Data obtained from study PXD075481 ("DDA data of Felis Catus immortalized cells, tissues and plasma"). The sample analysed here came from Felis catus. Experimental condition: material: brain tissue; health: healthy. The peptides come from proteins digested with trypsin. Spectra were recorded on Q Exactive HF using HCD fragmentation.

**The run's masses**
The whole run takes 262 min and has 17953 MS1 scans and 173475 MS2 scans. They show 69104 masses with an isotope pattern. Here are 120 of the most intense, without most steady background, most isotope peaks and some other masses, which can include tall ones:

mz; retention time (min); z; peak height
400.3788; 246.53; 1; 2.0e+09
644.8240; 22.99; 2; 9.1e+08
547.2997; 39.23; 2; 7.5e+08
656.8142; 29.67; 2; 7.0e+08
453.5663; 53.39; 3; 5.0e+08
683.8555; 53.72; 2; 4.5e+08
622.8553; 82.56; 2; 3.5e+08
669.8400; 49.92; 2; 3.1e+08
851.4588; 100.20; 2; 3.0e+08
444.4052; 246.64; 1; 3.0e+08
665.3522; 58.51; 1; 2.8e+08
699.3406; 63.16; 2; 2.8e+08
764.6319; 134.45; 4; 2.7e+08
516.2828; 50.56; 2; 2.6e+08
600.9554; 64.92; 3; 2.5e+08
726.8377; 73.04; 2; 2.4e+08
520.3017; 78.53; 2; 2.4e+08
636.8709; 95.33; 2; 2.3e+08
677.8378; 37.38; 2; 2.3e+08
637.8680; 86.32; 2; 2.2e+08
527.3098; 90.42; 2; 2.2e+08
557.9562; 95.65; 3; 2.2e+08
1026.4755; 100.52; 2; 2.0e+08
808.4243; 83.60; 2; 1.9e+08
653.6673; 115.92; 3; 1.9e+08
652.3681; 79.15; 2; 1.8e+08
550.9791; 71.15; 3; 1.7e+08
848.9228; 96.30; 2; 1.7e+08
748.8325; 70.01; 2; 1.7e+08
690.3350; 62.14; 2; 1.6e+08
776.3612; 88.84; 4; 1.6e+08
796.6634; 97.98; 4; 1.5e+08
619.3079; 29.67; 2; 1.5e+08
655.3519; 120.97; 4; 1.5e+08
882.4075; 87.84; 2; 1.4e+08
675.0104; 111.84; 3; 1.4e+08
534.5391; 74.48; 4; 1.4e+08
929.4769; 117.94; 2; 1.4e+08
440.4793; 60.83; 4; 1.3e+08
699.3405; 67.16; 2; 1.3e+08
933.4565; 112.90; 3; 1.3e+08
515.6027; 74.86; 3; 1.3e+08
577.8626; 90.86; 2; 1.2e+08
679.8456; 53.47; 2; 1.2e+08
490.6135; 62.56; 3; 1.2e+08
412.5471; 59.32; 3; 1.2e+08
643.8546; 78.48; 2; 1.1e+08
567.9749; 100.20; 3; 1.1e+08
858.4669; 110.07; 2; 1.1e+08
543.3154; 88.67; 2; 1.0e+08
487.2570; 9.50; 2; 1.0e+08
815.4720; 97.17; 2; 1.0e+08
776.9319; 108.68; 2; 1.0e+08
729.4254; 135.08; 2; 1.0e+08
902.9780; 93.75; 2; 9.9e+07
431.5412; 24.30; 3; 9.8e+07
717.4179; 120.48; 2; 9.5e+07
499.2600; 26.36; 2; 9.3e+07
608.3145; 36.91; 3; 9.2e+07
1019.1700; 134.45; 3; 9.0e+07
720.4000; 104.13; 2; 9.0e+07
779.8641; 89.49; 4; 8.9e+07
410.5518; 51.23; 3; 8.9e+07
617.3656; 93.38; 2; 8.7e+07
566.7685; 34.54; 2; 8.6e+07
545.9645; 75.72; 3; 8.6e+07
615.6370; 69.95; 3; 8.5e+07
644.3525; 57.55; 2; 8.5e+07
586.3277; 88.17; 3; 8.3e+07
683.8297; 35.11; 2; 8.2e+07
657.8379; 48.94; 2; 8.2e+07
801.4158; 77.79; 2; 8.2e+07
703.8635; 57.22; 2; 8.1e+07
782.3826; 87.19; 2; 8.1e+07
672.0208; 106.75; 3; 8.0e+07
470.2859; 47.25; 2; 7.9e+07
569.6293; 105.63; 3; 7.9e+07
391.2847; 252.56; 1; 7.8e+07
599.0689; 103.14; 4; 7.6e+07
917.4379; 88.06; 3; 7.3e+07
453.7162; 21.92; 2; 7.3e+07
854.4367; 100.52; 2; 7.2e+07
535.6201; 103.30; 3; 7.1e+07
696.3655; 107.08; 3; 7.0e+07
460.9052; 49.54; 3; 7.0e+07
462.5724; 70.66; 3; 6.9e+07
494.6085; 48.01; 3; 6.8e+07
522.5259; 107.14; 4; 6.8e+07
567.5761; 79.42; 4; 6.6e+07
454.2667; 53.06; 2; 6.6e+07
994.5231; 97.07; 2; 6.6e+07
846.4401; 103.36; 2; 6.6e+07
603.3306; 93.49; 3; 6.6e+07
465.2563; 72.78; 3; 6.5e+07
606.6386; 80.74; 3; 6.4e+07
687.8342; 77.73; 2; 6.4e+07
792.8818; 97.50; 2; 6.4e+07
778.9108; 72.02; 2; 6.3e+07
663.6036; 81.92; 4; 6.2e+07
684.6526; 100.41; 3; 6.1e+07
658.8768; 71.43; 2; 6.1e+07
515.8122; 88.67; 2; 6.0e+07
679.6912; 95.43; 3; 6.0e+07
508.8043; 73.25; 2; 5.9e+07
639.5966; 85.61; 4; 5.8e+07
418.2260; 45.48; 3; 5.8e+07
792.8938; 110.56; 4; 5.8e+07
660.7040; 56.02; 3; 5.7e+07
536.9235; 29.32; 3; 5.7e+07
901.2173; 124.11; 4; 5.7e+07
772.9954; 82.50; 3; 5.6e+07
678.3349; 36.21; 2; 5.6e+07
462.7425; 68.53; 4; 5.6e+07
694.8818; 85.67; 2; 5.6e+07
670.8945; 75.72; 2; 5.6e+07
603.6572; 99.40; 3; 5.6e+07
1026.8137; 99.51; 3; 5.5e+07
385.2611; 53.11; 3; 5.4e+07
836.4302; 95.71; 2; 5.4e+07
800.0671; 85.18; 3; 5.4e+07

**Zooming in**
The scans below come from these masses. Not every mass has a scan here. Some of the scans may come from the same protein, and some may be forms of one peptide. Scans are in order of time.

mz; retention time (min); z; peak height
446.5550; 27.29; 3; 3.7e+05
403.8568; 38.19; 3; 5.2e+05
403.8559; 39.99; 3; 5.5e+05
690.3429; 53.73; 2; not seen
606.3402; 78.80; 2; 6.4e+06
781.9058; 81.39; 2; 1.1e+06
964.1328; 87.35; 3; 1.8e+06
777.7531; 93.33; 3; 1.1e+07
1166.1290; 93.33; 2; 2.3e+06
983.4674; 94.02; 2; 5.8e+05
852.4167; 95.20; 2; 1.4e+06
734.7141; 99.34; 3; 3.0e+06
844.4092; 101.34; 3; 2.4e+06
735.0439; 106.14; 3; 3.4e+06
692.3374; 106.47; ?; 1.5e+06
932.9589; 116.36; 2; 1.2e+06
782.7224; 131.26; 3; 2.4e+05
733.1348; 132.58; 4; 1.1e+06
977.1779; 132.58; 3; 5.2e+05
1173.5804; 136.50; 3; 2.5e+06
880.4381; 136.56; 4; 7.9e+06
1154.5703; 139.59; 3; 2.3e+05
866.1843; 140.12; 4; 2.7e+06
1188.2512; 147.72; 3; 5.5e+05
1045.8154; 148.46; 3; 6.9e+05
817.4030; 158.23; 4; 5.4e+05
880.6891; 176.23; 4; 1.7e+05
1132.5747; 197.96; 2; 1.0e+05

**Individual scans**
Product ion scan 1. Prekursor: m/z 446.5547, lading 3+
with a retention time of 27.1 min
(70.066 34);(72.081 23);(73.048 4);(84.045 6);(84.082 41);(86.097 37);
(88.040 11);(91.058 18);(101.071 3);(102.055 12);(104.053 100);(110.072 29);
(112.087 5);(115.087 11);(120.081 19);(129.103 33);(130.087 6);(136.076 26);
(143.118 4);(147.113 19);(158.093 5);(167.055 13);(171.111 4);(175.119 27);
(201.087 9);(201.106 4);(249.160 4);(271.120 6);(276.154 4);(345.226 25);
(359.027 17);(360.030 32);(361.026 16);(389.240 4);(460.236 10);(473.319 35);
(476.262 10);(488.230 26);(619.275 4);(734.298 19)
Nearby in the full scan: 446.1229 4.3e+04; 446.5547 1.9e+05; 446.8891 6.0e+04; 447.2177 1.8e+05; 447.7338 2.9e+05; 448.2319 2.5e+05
Identified fragments:
y1 +K	147.113
y4 +GLR	473.319
b4	488.230
b5 +M	619.275
b6 +D	734.298
y1-H2O	129.103
y1-NH3	130.087
b2-NH3	271.120
a4	460.236
immonium E-H2O	84.045
immonium K-NH3	84.082
immonium L/I	86.097
immonium D	88.040
immonium E	102.055
immonium M	104.053
immonium R-NH3	112.087
Best candidate: MRAEMDMGLRK
Certainty: very high, 99%
Protein: hexokinase (HK1, A0ABI7Y7U3)

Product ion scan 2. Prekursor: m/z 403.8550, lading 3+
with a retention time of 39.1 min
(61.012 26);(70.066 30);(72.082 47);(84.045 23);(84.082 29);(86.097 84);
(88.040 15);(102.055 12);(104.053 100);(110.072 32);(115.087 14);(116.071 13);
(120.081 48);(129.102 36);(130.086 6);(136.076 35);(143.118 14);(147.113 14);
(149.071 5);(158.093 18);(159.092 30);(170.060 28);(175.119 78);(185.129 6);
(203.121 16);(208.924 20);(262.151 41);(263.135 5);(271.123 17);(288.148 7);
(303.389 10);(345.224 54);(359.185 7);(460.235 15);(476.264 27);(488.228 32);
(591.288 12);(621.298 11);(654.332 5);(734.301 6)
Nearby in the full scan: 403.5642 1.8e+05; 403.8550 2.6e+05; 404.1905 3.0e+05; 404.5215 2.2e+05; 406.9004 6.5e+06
Against scan 1, the neutral mass is about 128.10 Da lighter. Recurring here: that scan's b4 and b6. Shifted by that mass: scan 1's y4 to 345.224 (y3 here).
Identified fragments:
y1 +R	175.119
y3 +GL	345.224
y4 +M	476.264
y5 +D	591.288
b2 +MR	288.148
b3 +A	359.185
b4 +E	488.228
b6 +MD	734.301
y1-NH3	158.093
b2-NH3	271.123
a4	460.235
immonium E-H2O	84.045
immonium L/I	86.097
immonium D	88.040
immonium E	102.055
immonium M	104.053
Best candidate: MRAEMDMGLR
Certainty: very high, 99%
Protein: hexokinase (HK1, A0ABI7Y7U3)

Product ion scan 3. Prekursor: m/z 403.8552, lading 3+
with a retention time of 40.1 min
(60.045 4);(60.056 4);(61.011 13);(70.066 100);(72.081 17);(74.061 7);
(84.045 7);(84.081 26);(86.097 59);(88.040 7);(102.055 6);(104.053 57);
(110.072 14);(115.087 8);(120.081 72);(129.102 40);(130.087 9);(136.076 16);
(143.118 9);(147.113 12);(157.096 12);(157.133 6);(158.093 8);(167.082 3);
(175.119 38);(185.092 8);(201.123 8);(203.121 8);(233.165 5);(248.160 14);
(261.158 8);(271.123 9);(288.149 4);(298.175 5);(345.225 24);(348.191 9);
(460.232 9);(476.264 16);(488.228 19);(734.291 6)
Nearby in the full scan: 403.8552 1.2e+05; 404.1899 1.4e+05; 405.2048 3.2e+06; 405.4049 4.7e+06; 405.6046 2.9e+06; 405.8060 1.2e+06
Same precursor as scan 2. The peaks in common include scan 2's b2, b4, b6, y1, y3 and y4.
Identified fragments:
y1 +R	175.119
y3 +GL	345.225
y4 +M	476.264
b2 +MR	288.149
b4 +AE	488.228
b6 +MD	734.291
y1-NH3	158.093
b2-NH3	271.123
a4	460.232
immonium E-H2O	84.045
immonium L/I	86.097
immonium D	88.040
immonium E	102.055
immonium M	104.053
Best candidate: MRAEMDMGLR
Certainty: very high, 99%
Protein: hexokinase (HK1, A0ABI7Y7U3)

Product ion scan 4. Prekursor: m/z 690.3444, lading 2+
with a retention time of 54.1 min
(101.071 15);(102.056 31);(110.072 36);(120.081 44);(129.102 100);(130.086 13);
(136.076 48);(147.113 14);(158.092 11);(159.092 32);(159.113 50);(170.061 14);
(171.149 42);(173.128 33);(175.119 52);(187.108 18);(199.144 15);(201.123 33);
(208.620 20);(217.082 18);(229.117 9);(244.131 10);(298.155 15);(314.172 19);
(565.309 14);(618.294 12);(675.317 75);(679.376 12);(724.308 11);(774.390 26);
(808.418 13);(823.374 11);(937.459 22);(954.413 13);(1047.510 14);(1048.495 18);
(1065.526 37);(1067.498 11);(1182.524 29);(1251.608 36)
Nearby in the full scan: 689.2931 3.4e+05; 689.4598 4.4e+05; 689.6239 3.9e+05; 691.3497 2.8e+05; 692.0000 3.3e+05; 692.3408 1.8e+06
Identified fragments:
y1 +R	175.119
y5	679.376
y6 +E	808.418
y7 +E	937.459
y8 +Q	1065.526
y9 +W	1251.608
y1-NH3	158.092
y8-H2O	1047.510
y8-NH3	1048.495
b2-NH3	298.155
immonium Q	101.071
immonium E	102.056
immonium Y	136.076
immonium W	159.092
Best candidate: KWQEEVELYR
Certainty: very high, 99%
Protein: Apolipoprotein A-I (APOA1, A0ABI7YH13)

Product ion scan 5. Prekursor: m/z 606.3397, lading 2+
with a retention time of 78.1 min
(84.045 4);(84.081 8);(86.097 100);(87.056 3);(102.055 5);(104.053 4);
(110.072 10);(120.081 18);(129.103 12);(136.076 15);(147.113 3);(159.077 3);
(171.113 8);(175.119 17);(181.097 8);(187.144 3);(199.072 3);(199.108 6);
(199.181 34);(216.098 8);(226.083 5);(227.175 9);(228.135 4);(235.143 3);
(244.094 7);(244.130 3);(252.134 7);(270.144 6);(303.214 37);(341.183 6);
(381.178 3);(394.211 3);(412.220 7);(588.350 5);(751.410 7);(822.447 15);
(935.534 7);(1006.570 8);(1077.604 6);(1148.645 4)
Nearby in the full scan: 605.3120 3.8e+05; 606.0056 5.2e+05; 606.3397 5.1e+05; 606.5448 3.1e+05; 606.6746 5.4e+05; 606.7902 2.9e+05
Identified fragments:
y1 +R	175.119
b2 +TP	199.108
b3 +A	270.144
b4 +A	341.183
b5 +A	412.220
b2-H2O	181.097
b3-H2O	252.134
b5-H2O	394.211
a2	171.113
immonium L/I	86.097
immonium N	87.056
Best candidate: TPAAALDNLVAR
Certainty: high, 90%
Protein: 2'-5' oligoadenylate synthase (OAS3, A0ABI7XW00)

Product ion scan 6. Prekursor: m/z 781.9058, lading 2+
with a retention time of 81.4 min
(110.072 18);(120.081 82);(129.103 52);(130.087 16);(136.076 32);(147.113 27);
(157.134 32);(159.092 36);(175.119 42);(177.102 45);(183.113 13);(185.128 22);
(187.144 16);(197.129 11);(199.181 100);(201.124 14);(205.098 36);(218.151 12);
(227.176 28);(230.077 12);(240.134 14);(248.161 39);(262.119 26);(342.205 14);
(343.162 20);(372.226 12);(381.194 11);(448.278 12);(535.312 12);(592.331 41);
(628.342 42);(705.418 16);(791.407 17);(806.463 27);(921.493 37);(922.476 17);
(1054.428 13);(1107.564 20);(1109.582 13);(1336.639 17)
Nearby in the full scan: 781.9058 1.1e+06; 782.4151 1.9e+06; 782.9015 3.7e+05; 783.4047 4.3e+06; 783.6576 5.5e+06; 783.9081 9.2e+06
Identified fragments:
y1 +K	147.113
y2 +T	248.161
y4 +TV	448.278
y5 +S	535.312
y6 +G	592.331
y7 +L	705.418
y8 +T	806.463
y9 +D	921.493
y10 +W	1107.564
y12 +DN	1336.639
b2 +LL	227.176
b3 +D	342.205
y1-H2O	129.103
y1-NH3	130.087
a2	199.181
int. TV-H2O	183.113
int. TV	201.124
int. DN	230.077
int. LDN	343.162
immonium W	159.092
Best candidate: LLDNWDTLGSTVTK
Certainty: very high, 99%
Protein: Apolipoprotein A-I (APOA1, A0ABI7YH13)

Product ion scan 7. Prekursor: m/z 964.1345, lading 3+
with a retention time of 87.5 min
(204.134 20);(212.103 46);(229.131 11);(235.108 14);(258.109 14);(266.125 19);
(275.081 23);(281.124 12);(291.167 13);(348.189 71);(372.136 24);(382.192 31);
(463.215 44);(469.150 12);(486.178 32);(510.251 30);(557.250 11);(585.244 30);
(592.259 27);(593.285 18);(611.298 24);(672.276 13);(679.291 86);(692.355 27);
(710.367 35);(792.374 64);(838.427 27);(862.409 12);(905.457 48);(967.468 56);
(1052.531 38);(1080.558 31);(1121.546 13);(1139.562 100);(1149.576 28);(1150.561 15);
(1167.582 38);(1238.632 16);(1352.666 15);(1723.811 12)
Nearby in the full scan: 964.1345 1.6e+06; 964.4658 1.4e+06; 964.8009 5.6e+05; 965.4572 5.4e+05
Identified fragments:
y2 +GK	204.134
y3 +S	291.167
y4 +G	348.189
y5 +D	463.215
y6 +E	592.259
y7 +S	679.291
y8 +L	792.374
y9 +L	905.457
y10 +F	1052.531
y11 +S	1139.562
y12 +V	1238.632
y13 +N	1352.666
y16 +PNC[Carbamidomethyl]	1723.811
y16²⁺	862.409
b3 +IMH	382.192
b4 +Q	510.251
b5 +T	611.298
b6 +V	710.367
b7 +Q	838.427
b8 +E	967.468
b9 +L	1080.558
b10 +S	1167.582
y11-H2O	1121.546
b5-H2O	593.285
b6-H2O	692.355
b10-H2O	1149.576
b10-NH3	1150.561
int. PN	212.103
int. SF	235.108
int. QE	258.109
int. HQ	266.125
int. NC[Carbamidomethyl]	275.081
int. PNC[Carbamidomethyl]	372.136
int. PNC[Carbamidomethyl]N	486.178
int. PNC[Carbamidomethyl]NV	585.244
int. PNC[Carbamidomethyl]NVS	672.276
Best candidate: IMHQTVQELSPNC[Carbamidomethyl]NVSFLLSEDGSGK
Certainty: very high, 99%
Protein: hexokinase (HK1, A0ABI7Y7U3)

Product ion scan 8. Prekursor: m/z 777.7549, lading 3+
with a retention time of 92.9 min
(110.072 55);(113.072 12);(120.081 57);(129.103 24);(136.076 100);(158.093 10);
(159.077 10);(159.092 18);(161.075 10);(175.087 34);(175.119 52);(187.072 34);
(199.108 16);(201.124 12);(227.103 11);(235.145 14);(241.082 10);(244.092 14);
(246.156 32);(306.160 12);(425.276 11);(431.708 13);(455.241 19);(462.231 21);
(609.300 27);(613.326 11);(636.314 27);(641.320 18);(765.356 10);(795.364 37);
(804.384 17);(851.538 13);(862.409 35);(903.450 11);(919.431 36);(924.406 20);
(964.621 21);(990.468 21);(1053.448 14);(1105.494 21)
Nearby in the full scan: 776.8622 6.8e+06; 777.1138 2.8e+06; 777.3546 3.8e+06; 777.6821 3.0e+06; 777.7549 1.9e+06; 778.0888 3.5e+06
Identified fragments:
y1 +R	175.119
y5	636.314
y6 +E	765.356
y7 +P	862.409
y7²⁺	431.708
y8 +G	919.431
y9 +A	990.468
y10 +D	1105.494
b8	851.538
b9 +L	964.621
y1-NH3	158.093
int. DAG	244.092
int. PTLL	425.276
immonium Y	136.076
Best candidate: KIGQPTLLLYVDAGPETMTQR
Certainty: high, 90%
Protein: Adenylate kinase isoenzyme 1 (AK1, A0ABI8ALV9)
Likely co-fragmented peptide: AFVHWYVGEGMEEGEFSEAR [z=3] - y2 246.156, b4 455.241, y4 462.231, y5 609.300, b5 641.320, y7 795.364, b6 804.384, b7 903.450, y8 924.406, y9 1053.448

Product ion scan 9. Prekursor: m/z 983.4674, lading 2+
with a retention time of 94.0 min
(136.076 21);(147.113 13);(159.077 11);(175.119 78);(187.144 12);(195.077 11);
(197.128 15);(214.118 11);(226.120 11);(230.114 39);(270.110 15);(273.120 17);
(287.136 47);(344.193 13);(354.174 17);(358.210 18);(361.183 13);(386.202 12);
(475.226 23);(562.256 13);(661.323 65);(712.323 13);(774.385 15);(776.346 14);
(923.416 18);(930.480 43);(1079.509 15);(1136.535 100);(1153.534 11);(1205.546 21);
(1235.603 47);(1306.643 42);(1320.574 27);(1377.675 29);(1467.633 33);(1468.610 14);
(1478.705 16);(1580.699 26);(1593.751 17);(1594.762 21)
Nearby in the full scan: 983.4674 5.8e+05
Identified fragments:
y1 +R	175.119
y3 +GE	361.183
y4 +N	475.226
y6 +LW	774.385
y8 +GV	930.480
y10 +C[Carbamidomethyl]D	1205.546
y11 +D	1320.574
y12 +F	1467.633
b2 +TQ	230.114
b3 +G	287.136
b4 +V	386.202
b3-NH3	270.110
a4	358.210
Best candidate: TQGVLFDC[Carbamidomethyl]DGVLWNGER
Certainty: very high, 99%
Protein: Pyridoxal phosphatase (PDXP, A0ABI8A1X9)
Likely co-fragmented peptide: GTGGVDTAAVGGVFDVSNADR [z=2] - b2 159.077, b4 273.120, y5 562.256, y6 661.323, y10 1079.509, y11 1136.535, y12 1235.603, y13 1306.643, y14 1377.675, y16 1593.751

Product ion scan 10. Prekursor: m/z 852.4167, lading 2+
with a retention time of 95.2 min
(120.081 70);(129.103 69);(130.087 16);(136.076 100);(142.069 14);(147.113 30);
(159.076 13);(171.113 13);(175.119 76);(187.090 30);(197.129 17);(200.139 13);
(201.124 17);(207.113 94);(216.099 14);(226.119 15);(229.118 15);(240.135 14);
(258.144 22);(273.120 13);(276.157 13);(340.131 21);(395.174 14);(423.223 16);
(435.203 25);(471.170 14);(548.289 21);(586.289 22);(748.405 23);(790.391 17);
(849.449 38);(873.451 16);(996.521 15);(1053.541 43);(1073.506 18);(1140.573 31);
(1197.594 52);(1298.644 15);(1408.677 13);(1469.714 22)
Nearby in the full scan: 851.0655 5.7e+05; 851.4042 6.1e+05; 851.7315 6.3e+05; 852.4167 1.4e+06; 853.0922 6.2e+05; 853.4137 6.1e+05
Identified fragments:
y1 +R	175.119
y3 +ME	435.203
y4 +L	548.289
y6 +SL	748.405
y7 +T	849.449
y8 +F	996.521
y9 +G	1053.541
y10 +S	1140.573
y11 +G	1197.594
y12 +T	1298.644
y15 +GGG	1469.714
a2	207.113
int. GT	159.076
int. SL	201.124
int. GGT	216.099
int. GGGT	273.120
immonium F	120.081
Best candidate: SFGGGTGSGFTSLLMER
Certainty: very high, 99%
Protein: Tubulin alpha chain (TUBA4A, A0ABI8A487)

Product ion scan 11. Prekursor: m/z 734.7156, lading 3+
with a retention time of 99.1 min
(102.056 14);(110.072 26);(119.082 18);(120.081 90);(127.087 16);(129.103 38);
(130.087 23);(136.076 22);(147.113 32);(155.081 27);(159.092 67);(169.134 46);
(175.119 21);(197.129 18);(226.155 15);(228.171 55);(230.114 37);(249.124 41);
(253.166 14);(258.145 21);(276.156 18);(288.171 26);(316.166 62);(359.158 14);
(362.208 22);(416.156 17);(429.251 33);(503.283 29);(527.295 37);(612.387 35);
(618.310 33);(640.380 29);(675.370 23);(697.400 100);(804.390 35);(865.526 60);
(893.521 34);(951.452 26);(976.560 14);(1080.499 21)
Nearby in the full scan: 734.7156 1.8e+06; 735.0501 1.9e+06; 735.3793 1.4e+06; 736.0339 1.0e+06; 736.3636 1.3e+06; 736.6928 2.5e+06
Identified fragments:
y1 +K	147.113
y2 +E	276.156
y4 +NL	503.283
y5 +D	618.310
y6 +W	804.390
y7 +F	951.452
y8 +E	1080.499
b4	527.295
b5 +I	640.380
b6 +G	697.400
b8 +PV	893.521
y1-H2O	129.103
y1-NH3	130.087
y2-H2O	258.145
b2-NH3	253.166
b2-NH3²⁺	127.087
b9-H2O	976.560
a5	612.387
a8	865.526
int. GP	155.081
int. PV-CO	169.134
int. PV	197.129
int. TQ	230.114
int. TQE	359.158
int. WDN	416.156
immonium E	102.056
immonium F	120.081
immonium W	159.092
Best candidate: LREQIGPVTQEFWDNLEK
Certainty: very high, 99%
Protein: Apolipoprotein A-I (APOA1, A0ABI7YH13)

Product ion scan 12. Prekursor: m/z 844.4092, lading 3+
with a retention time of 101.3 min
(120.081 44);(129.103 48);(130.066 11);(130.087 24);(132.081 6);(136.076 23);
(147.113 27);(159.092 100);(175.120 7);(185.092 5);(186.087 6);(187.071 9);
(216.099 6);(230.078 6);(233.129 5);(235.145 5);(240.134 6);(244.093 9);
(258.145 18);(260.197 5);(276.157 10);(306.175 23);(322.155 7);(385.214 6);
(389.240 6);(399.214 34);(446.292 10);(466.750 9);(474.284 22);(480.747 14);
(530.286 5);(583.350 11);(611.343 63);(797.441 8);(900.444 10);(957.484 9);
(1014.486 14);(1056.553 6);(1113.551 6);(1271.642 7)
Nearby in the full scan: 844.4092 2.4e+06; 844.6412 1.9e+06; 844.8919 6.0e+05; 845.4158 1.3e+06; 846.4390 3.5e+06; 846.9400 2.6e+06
Identified fragments:
y1 +K	147.113
y2 +L	260.197
y8	957.484
y9 +V	1056.553
y11 +SQ	1271.642
b9	900.444
b10 +N	1014.486
b11 +V	1113.551
y1-H2O	129.103
y1-NH3	130.087
immonium F	120.081
Best candidate: KVNAEGSVDNVFSQVC[Carbamidomethyl]THLDALK
Certainty: high, 90%
Protein: Adenylate kinase isoenzyme 1 (AK1, A0ABI8ALV9)

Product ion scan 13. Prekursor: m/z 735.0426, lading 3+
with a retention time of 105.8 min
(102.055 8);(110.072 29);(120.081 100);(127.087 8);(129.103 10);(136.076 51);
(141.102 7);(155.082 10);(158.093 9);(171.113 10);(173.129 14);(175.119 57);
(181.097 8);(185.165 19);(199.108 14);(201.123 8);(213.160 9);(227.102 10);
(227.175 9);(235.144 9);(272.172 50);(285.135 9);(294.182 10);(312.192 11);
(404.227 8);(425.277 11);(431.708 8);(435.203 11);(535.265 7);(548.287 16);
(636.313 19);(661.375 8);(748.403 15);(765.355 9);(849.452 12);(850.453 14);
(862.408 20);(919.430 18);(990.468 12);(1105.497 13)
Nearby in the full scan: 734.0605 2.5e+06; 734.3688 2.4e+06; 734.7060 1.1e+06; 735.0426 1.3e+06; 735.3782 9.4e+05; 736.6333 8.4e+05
Compared with scan 8, the neutral mass is about 128.14 Da lighter. Shared peaks include scan 8's y1, y5, y6, y7, y7²⁺, y8, y9 and y10.
Identified fragments:
y1 +R	175.119
y3 +TQ	404.227
y4 +M	535.265
y5 +T	636.313
y6 +E	765.355
y7 +P	862.408
y7²⁺	431.708
y8 +G	919.430
y9 +A	990.468
y10 +D	1105.497
b2 +IG	171.113
y1-NH3	158.093
int. PTL-H2O	294.182
int. PTL	312.192
int. PTLL	425.277
immonium E	102.055
immonium Y	136.076
Best candidate: IGQPTLLLYVDAGPETMTQR
Certainty: very high, 99%
Protein: Adenylate kinase isoenzyme 1 (AK1, A0ABI8ALV9)

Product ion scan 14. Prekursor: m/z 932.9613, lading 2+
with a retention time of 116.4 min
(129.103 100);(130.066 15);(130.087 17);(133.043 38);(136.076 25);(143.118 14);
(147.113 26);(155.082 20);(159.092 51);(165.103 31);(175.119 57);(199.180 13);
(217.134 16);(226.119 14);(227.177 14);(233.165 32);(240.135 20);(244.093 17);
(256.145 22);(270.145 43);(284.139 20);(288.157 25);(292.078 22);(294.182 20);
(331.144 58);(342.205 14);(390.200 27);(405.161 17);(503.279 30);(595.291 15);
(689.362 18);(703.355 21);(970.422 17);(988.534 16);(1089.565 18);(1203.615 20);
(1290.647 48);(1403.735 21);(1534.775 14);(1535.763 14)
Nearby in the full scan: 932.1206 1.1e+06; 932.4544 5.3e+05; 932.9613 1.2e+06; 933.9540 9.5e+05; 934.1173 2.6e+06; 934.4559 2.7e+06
Identified fragments:
y1 +R	175.119
y4 +AWA	503.279
y6 +AE	703.355
y9 +TAI	988.534
y10 +T	1089.565
y11 +N	1203.615
y12 +S	1290.647
y13 +L	1403.735
y14 +M	1534.775
b3 +AVC[Carbamidomethyl]	331.144
a2	143.118
int. C[Carbamidomethyl]ML	405.161
immonium C(cam)	133.043
immonium W	159.092
Best candidate: AVC[Carbamidomethyl]MLSNTTAIAEAWAR
Certainty: very high, 99%
Protein: Tubulin alpha chain (TUBA4A, A0ABI8A487)

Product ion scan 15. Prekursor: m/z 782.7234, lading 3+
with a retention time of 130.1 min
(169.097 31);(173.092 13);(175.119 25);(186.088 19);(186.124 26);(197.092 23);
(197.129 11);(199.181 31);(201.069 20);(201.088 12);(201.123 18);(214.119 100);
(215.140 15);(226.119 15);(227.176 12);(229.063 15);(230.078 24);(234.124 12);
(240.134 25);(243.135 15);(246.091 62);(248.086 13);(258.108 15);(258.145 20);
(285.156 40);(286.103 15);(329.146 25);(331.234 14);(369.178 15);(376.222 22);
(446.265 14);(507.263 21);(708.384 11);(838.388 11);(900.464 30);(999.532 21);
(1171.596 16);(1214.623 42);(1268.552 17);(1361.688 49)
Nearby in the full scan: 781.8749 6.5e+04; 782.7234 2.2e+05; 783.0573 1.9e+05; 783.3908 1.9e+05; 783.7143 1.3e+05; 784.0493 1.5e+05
Identified fragments:
y3 +ALK	331.234
y4 +D	446.265
y8	900.464
y9 +V	999.532
y11 +SQ	1214.623
y12 +F	1361.688
b2 +VN	214.119
b3 +A	285.156
b2-NH3	197.092
a2	186.124
int. AEG	258.108
int. VDN	329.146
Best candidate: VNAEGSVDNVFSQVCTHLDALK
Certainty: high, 90%
Protein: Adenylate kinase isoenzyme 1 (AK1, A0ABI8ALV9)

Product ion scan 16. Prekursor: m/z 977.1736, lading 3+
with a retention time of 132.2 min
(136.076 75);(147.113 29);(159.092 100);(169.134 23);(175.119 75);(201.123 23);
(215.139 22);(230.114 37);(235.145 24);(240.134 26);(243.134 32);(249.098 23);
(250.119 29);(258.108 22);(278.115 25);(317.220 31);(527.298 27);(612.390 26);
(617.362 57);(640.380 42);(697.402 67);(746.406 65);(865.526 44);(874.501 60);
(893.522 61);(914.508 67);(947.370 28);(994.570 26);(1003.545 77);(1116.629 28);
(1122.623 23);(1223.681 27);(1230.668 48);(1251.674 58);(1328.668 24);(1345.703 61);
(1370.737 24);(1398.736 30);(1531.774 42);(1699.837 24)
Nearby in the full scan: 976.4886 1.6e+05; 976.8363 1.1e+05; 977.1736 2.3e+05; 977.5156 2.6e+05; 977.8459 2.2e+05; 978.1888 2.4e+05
Against scan 11, the neutral mass is about 727.37 Da heavier. The peaks in common include scan 11's b4, b5, b6 and b8. Moved by the same mass: scan 11's y1 to 874.501 (y7 here), y2 to 1003.545 (y8 here), y4 to 1230.668 (y10 here), y5 to 1345.703 (y11 here), y6 to 1531.774 (y12 here).
Identified fragments:
y1 +R	175.119
y5	617.362
y6 +E	746.406
y7 +K	874.501
y8 +E	1003.545
y9 +L	1116.629
y10 +N	1230.668
y11 +D	1345.703
y12 +W	1531.774
b4	527.298
b5 +I	640.380
b6 +G	697.402
b8 +PV	893.522
b9 +T	994.570
b10 +Q	1122.623
b11 +E	1251.674
b12 +F	1398.736
b14 +WD	1699.837
y11-NH3	1328.668
a8	865.526
a11	1223.681
a12	1370.737
int. VT	201.123
int. LE-CO	215.139
int. TQ	230.114
int. LE	243.134
int. EQ	258.108
immonium W	159.092
Best candidate: LREQIGPVTQEFWDNLEKETEVLR
Certainty: very high, 99%
Protein: Apolipoprotein A-I (APOA1, A0ABI7YH13)

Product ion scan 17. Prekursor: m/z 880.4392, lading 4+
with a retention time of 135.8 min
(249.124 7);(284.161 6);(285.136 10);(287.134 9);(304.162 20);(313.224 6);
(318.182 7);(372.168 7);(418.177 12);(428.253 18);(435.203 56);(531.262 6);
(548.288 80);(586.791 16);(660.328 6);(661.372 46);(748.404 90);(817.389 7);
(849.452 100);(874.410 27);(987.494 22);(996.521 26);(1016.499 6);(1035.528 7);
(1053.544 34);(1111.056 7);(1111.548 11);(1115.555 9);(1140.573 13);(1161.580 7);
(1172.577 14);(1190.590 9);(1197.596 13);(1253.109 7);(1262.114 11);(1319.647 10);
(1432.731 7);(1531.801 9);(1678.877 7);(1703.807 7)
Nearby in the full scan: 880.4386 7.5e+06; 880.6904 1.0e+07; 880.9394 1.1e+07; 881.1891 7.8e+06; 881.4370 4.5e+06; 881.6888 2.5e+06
Against scan 10, the neutral mass is about 1814.91 Da heavier. Recurring here: scan 10's y3, y4, y6, y7, y8, y9, y10 and y11.
Identified fragments:
y2 +ER	304.162
y3 +M	435.203
y4 +L	548.288
y5 +L	661.372
y6 +S	748.404
y7 +T	849.452
y8 +F	996.521
y9 +G	1053.544
y10 +S	1140.573
y11 +G	1197.596
y17	1703.807
b3 +KLA	313.224
b4 +D	428.253
b7 +QC[Carbamidomethyl]T	817.389
b8 +G	874.410
b9 +L	987.494
b10 +Q	1115.555
b11 +G	1172.577
b11²⁺	586.791
b12 +F	1319.647
b12²⁺	660.328
b13 +L	1432.731
b14 +V	1531.801
b15 +F	1678.877
b21²⁺	1111.056
b22²⁺ +T	1161.580
b25²⁺ +GSG	1262.114
y2-NH3	287.134
y3-NH3	418.177
y4-NH3	531.262
y9-H2O	1035.528
b25-H2O²⁺	1253.109
int. FT	249.124
int. FH	285.136
int. GFL	318.182
int. FHS	372.168
Best candidate: KLADQC[Carbamidomethyl]TGLQGFLVFHSFGGGTGSGFTSLLMER
Certainty: very high, 99%
Protein: a variant or close relative of Tubulin alpha chain (TUBA4A, A0ABI8A487)

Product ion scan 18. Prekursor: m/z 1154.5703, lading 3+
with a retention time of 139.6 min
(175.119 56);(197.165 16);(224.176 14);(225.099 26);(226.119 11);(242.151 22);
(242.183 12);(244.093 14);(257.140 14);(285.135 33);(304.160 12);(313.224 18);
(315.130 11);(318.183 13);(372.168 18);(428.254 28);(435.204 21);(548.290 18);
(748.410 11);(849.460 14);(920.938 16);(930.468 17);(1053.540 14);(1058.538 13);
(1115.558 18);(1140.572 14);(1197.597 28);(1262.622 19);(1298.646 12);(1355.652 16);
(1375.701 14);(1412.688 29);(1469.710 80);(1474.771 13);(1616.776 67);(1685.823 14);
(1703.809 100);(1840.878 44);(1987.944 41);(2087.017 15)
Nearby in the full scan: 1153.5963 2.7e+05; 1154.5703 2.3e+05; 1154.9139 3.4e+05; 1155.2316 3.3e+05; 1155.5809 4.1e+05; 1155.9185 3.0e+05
Compared with scan 10, the neutral mass is about 1757.87 Da heavier. Recurring here: that scan's y4, y6, y7, y9, y10, y11, y12 and y15.
Identified fragments:
y1 +R	175.119
y2 +E	304.160
y3 +M	435.204
y4 +L	548.290
y6 +SL	748.410
y7 +T	849.460
y9 +GF	1053.540
y10 +S	1140.572
y11 +G	1197.597
y12 +T	1298.646
y13 +G	1355.652
y14 +G	1412.688
y15 +G	1469.710
y16 +F	1616.776
y17 +S	1703.809
y18 +H	1840.878
y18²⁺	920.938
y19 +F	1987.944
y20 +V	2087.017
y17-H2O	1685.823
int. HS	225.099
int. LQ	242.151
int. DQ	244.093
int. FH-CO	257.140
int. FH	285.135
int. ADQ	315.130
int. GFL	318.183
int. FHS	372.168
Best candidate: ALADQC[Carbamidomethyl]TGLQGFLVFHSFGGGTGSGFTSLLMER
Certainty: very high, 99%
Protein: a variant or close relative of Tubulin alpha chain (TUBA4A, A0ABI8A487)

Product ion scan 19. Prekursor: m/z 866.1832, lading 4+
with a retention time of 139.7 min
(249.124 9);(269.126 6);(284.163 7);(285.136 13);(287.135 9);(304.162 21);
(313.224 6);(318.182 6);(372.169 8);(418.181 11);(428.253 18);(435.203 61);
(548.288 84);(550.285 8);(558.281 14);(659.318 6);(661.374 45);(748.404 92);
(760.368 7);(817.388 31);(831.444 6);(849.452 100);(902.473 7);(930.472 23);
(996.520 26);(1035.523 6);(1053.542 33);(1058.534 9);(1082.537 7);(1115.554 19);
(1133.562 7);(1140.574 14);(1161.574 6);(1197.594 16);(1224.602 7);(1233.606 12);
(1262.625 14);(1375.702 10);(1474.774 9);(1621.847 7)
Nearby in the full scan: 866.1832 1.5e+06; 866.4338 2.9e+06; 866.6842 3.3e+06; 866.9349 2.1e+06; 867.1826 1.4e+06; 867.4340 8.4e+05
The same neutral mass as scan 18, at another charge and at about the same time. Shared peaks include that scan's y2, y3, y4, y6, y7, y9, y10 and y11.
Identified fragments:
y2 +ER	304.162
y3 +M	435.203
y4 +L	548.288
y5 +L	661.374
y6 +S	748.404
y7 +T	849.452
y8 +F	996.520
y9 +G	1053.542
y10 +S	1140.574
y11 +G	1197.594
y2-NH3	287.135
y3-NH3	418.181
y7-H2O	831.444
y9-H2O	1035.523
int. FT	249.124
int. FH	285.136
int. GFL	318.182
int. FHS	372.169
Best candidate: ALADQC[Carbamidomethyl]TGLQGFLVFHSFGGGTGSGFTSLLMER
Certainty: high, 90%
Protein: a variant or close relative of Tubulin alpha chain (TUBA4A, A0ABI8A487)

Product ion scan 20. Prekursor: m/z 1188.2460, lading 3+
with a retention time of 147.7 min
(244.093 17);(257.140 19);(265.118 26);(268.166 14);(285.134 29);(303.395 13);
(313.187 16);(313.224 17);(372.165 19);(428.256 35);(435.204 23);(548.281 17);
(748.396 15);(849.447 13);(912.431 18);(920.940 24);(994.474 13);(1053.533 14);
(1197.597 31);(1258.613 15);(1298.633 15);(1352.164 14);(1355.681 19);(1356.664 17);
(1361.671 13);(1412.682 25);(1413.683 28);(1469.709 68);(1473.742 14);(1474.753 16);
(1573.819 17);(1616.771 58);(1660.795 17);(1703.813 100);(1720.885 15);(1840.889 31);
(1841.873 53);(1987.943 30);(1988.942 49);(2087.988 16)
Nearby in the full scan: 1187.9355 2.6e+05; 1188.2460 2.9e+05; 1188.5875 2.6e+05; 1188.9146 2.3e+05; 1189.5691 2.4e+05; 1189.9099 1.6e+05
Compared with scan 10, the neutral mass is about 1858.90 Da heavier. Shared peaks include that scan's y3, y4, y6, y7, y9, y11, y12 and y15.
Identified fragments:
y3 +MER	435.204
y4 +L	548.281
y6 +SL	748.396
y7 +T	849.447
y9 +GF	1053.533
y11 +GS	1197.597
y12 +T	1298.633
y13 +G	1355.681
y14 +G	1412.682
y15 +G	1469.709
y16 +F	1616.771
y17 +S	1703.813
y18 +H	1840.889
y18²⁺	920.940
y19 +F	1987.943
y19²⁺	994.474
y18-NH3²⁺	912.431
int. DQ	244.093
int. FH-CO	257.140
int. FH	285.134
int. FHS	372.165
y14+i	1413.683
y19+i	1988.942
Best candidate: KLTDQC[Carbamidomethyl]TGLQGFLIFHSFGGGTGSGFTSLLMER
Certainty: high, 90%
Protein: a variant or close relative of Tubulin alpha chain (TUBA4A, A0ABI8A487)

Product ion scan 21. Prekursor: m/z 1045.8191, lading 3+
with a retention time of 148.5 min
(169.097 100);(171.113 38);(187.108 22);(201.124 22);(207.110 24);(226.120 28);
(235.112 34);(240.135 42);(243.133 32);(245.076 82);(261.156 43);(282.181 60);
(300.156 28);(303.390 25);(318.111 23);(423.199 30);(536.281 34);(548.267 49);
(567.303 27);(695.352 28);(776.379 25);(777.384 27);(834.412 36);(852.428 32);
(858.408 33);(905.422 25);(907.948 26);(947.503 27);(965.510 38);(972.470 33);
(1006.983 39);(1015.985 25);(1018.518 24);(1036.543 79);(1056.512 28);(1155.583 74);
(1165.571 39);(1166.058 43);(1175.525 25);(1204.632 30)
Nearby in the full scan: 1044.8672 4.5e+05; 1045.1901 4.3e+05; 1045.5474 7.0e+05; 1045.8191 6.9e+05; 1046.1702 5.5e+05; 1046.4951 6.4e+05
Identified fragments:
b2 +AY	235.112
b10	1056.512
b11 +V	1155.583
b13²⁺ +PH	695.352
b15²⁺ +YY	858.408
b16²⁺ +V	907.948
b17²⁺ +E	972.470
b18²⁺ +S	1015.985
b21²⁺ +IAD	1165.571
y2-H2O	245.076
b18-H2O²⁺	1006.983
a2	207.110
int. IAD	300.156
int. MEG	318.111
Best candidate: AYLASGQHDLVPHYYVESIADLMEGLED
Certainty: high, 90%
Protein: Pyridoxal phosphatase (PDXP, A0ABI8A1X9)

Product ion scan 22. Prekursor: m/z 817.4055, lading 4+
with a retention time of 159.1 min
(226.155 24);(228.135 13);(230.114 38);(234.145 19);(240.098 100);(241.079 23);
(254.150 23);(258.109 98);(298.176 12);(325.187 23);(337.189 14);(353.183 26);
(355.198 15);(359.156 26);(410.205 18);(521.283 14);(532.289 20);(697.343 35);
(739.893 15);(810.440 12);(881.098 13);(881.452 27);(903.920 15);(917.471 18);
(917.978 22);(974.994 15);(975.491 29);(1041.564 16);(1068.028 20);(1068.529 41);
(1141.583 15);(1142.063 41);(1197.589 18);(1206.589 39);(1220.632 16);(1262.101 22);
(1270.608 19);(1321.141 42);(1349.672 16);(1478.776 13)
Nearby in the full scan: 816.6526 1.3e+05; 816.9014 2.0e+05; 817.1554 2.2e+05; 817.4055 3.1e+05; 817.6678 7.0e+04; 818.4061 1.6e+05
Identified fragments:
y2 +SK	234.145
y10	1220.632
y11 +E	1349.672
y15²⁺	917.978
y16²⁺ +D	975.491
y17²⁺ +W	1068.529
y18²⁺ +F	1142.063
y19²⁺ +E	1206.589
y20²⁺ +Q	1270.608
y21²⁺ +T	1321.141
y21³⁺	881.098
b2 +EQ	258.109
y19-H2O²⁺	1197.589
y20-NH3²⁺	1262.101
b2-H2O	240.098
b2-NH3	241.079
b3-H2O	353.183
b4-H2O	410.205
a2	230.114
Best candidate: EQIGPVTQEFWDN[Deamidated]LEKETEVLRQEMSK via the M+2 peak
Certainty: moderate, 70%
Not ruled out: EQIGPVTQ[Deamidated]EFWDNLEKETEVLRQEMSK via the M+2 peak - very low, 10%; EQIGPVTQEFWDNLEKETEVLRQEMSK via the M+3 peak - very low, 5%
A deamidated peptide is hard to tell from a heavier isotope of the unmodified one.
Protein: Apolipoprotein A-I (APOA1, A0ABI7YH13)

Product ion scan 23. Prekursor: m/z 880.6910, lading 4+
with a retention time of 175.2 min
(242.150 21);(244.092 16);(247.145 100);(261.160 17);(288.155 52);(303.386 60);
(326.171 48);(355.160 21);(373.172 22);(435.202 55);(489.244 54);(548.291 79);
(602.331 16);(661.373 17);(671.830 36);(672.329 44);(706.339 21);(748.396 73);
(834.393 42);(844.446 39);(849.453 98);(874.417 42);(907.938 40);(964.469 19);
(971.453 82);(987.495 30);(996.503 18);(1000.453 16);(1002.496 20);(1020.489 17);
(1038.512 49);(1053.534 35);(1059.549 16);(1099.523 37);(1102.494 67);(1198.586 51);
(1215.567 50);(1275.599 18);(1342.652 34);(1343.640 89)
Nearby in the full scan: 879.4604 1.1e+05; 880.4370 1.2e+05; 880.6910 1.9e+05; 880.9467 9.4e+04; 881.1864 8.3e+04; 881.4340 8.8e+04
Identified fragments:
y3 +MER	435.202
y4 +L	548.291
y5 +L	661.373
y6 +S	748.396
y7 +T	849.453
y8 +F	996.503
y9 +G	1053.534
b8	874.417
b9 +L	987.495
y26-H2O²⁺	1342.652
Best candidate: KLADQC[Carbamidomethyl]TGLQGFLVFHSFGGGTGSGFTSLLMER via the M+1 peak
Certainty: high, 85%
Protein: a variant or close relative of Tubulin alpha chain (TUBA4A, A0ABI8A487)

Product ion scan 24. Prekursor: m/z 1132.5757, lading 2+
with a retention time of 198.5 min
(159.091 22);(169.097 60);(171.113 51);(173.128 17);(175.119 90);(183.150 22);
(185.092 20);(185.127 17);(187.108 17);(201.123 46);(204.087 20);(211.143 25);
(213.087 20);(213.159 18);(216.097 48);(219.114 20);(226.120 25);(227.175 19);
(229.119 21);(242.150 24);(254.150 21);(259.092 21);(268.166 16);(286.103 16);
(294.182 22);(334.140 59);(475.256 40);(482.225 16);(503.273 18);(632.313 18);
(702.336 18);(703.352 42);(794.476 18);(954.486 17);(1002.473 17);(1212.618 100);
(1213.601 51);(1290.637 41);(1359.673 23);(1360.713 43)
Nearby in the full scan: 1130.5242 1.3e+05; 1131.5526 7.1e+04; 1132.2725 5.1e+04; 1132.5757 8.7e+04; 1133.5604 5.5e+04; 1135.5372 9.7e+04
Relative to scan 14, the neutral mass is about 399.23 Da heavier. The peaks in common include that scan's y1, y4, y6 and y12.
Identified fragments:
y1 +R	175.119
y4 +AWA	503.273
y5 +E	632.313
y6 +A	703.352
y12	1290.637
b11-CH4SO	1212.618
immonium W	159.091
Best candidate: VQRAVC[Carbamidomethyl]M[Oxidation]LSNTTAIAEAWAR
Certainty: high, 90%
Protein: Tubulin alpha chain (TUBA4A, A0ABI8A487)

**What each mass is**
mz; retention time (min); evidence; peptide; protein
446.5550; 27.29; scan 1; MRAEMDMGLRK; HK1
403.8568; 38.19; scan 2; MRAEMDMGLR; HK1
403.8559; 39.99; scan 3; MRAEMDMGLR; HK1
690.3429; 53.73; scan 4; KWQEEVELYR; APOA1
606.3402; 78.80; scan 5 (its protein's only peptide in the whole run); TPAAALDNLVAR; OAS3 (rests on one peptide)
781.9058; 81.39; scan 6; LLDNWDTLGSTVTK; APOA1
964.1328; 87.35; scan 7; IMHQTVQELSPNC[Carbamidomethyl]NVSFLLSEDGSGK; HK1
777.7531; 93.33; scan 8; KIGQPTLLLYVDAGPETMTQR; AK1
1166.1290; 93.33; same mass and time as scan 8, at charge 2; KIGQPTLLLYVDAGPETMTQR; AK1
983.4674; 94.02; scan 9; TQGVLFDC[Carbamidomethyl]DGVLWNGER; PDXP
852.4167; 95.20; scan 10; SFGGGTGSGFTSLLMER; TUBA4A
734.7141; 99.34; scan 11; LREQIGPVTQEFWDNLEK; APOA1
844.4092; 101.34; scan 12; KVNAEGSVDNVFSQVC[Carbamidomethyl]THLDALK; AK1
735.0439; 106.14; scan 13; IGQPTLLLYVDAGPETMTQR; AK1
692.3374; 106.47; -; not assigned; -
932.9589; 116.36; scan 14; AVC[Carbamidomethyl]MLSNTTAIAEAWAR; TUBA4A
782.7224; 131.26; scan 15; VNAEGSVDNVFSQVCTHLDALK; AK1
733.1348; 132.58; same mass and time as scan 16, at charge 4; LREQIGPVTQEFWDNLEKETEVLR; APOA1
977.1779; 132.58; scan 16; LREQIGPVTQEFWDNLEKETEVLR; APOA1
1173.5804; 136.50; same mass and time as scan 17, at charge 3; KLADQC[Carbamidomethyl]TGLQGFLVFHSFGGGTGSGFTSLLMER; a variant or close relative of TUBA4A
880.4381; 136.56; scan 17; KLADQC[Carbamidomethyl]TGLQGFLVFHSFGGGTGSGFTSLLMER; a variant or close relative of TUBA4A
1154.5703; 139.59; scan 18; ALADQC[Carbamidomethyl]TGLQGFLVFHSFGGGTGSGFTSLLMER; a variant or close relative of TUBA4A
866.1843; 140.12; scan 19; ALADQC[Carbamidomethyl]TGLQGFLVFHSFGGGTGSGFTSLLMER; a variant or close relative of TUBA4A
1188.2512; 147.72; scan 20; KLTDQC[Carbamidomethyl]TGLQGFLIFHSFGGGTGSGFTSLLMER; a variant or close relative of TUBA4A
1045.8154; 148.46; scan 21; AYLASGQHDLVPHYYVESIADLMEGLED; PDXP
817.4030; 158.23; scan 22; EQIGPVTQEFWDN[Deamidated]LEKETEVLRQEMSK via the M+2 peak (uncertain); APOA1
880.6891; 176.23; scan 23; KLADQC[Carbamidomethyl]TGLQGFLVFHSFGGGTGSGFTSLLMER via the M+1 peak; a variant or close relative of TUBA4A
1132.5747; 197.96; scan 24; VQRAVC[Carbamidomethyl]M[Oxidation]LSNTTAIAEAWAR; TUBA4A

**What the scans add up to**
- Scans 1, 2, 3 and 7: 3 peptides of hexokinase (HK1, A0ABI7Y7U3). These scans cover residues 630-640 and 1013-1038 of its 1056 residues.
- Scans 4, 6, 11, 16 and 22: 5 peptides of Apolipoprotein A-I (APOA1, A0ABI7YH13). These scans cover residues 119-161 and 180-189 of its 316 residues.
- Scans 8, 12, 13 and 15: 4 peptides of Adenylate kinase isoenzyme 1 (AK1, A0ABI8ALV9). These scans cover residues 143-163 and 207-229 of its 229 residues.
- Scans 9 and 21: 2 peptides of Pyridoxal phosphatase (PDXP, A0ABI8A1X9). These scans cover residues 19-35 and 269-296 of its 296 residues.
- Scans 10, 14, 17, 18, 19, 20, 23 and 24: 6 peptides of Tubulin alpha chain (TUBA4A, A0ABI8A487) or of its close relatives.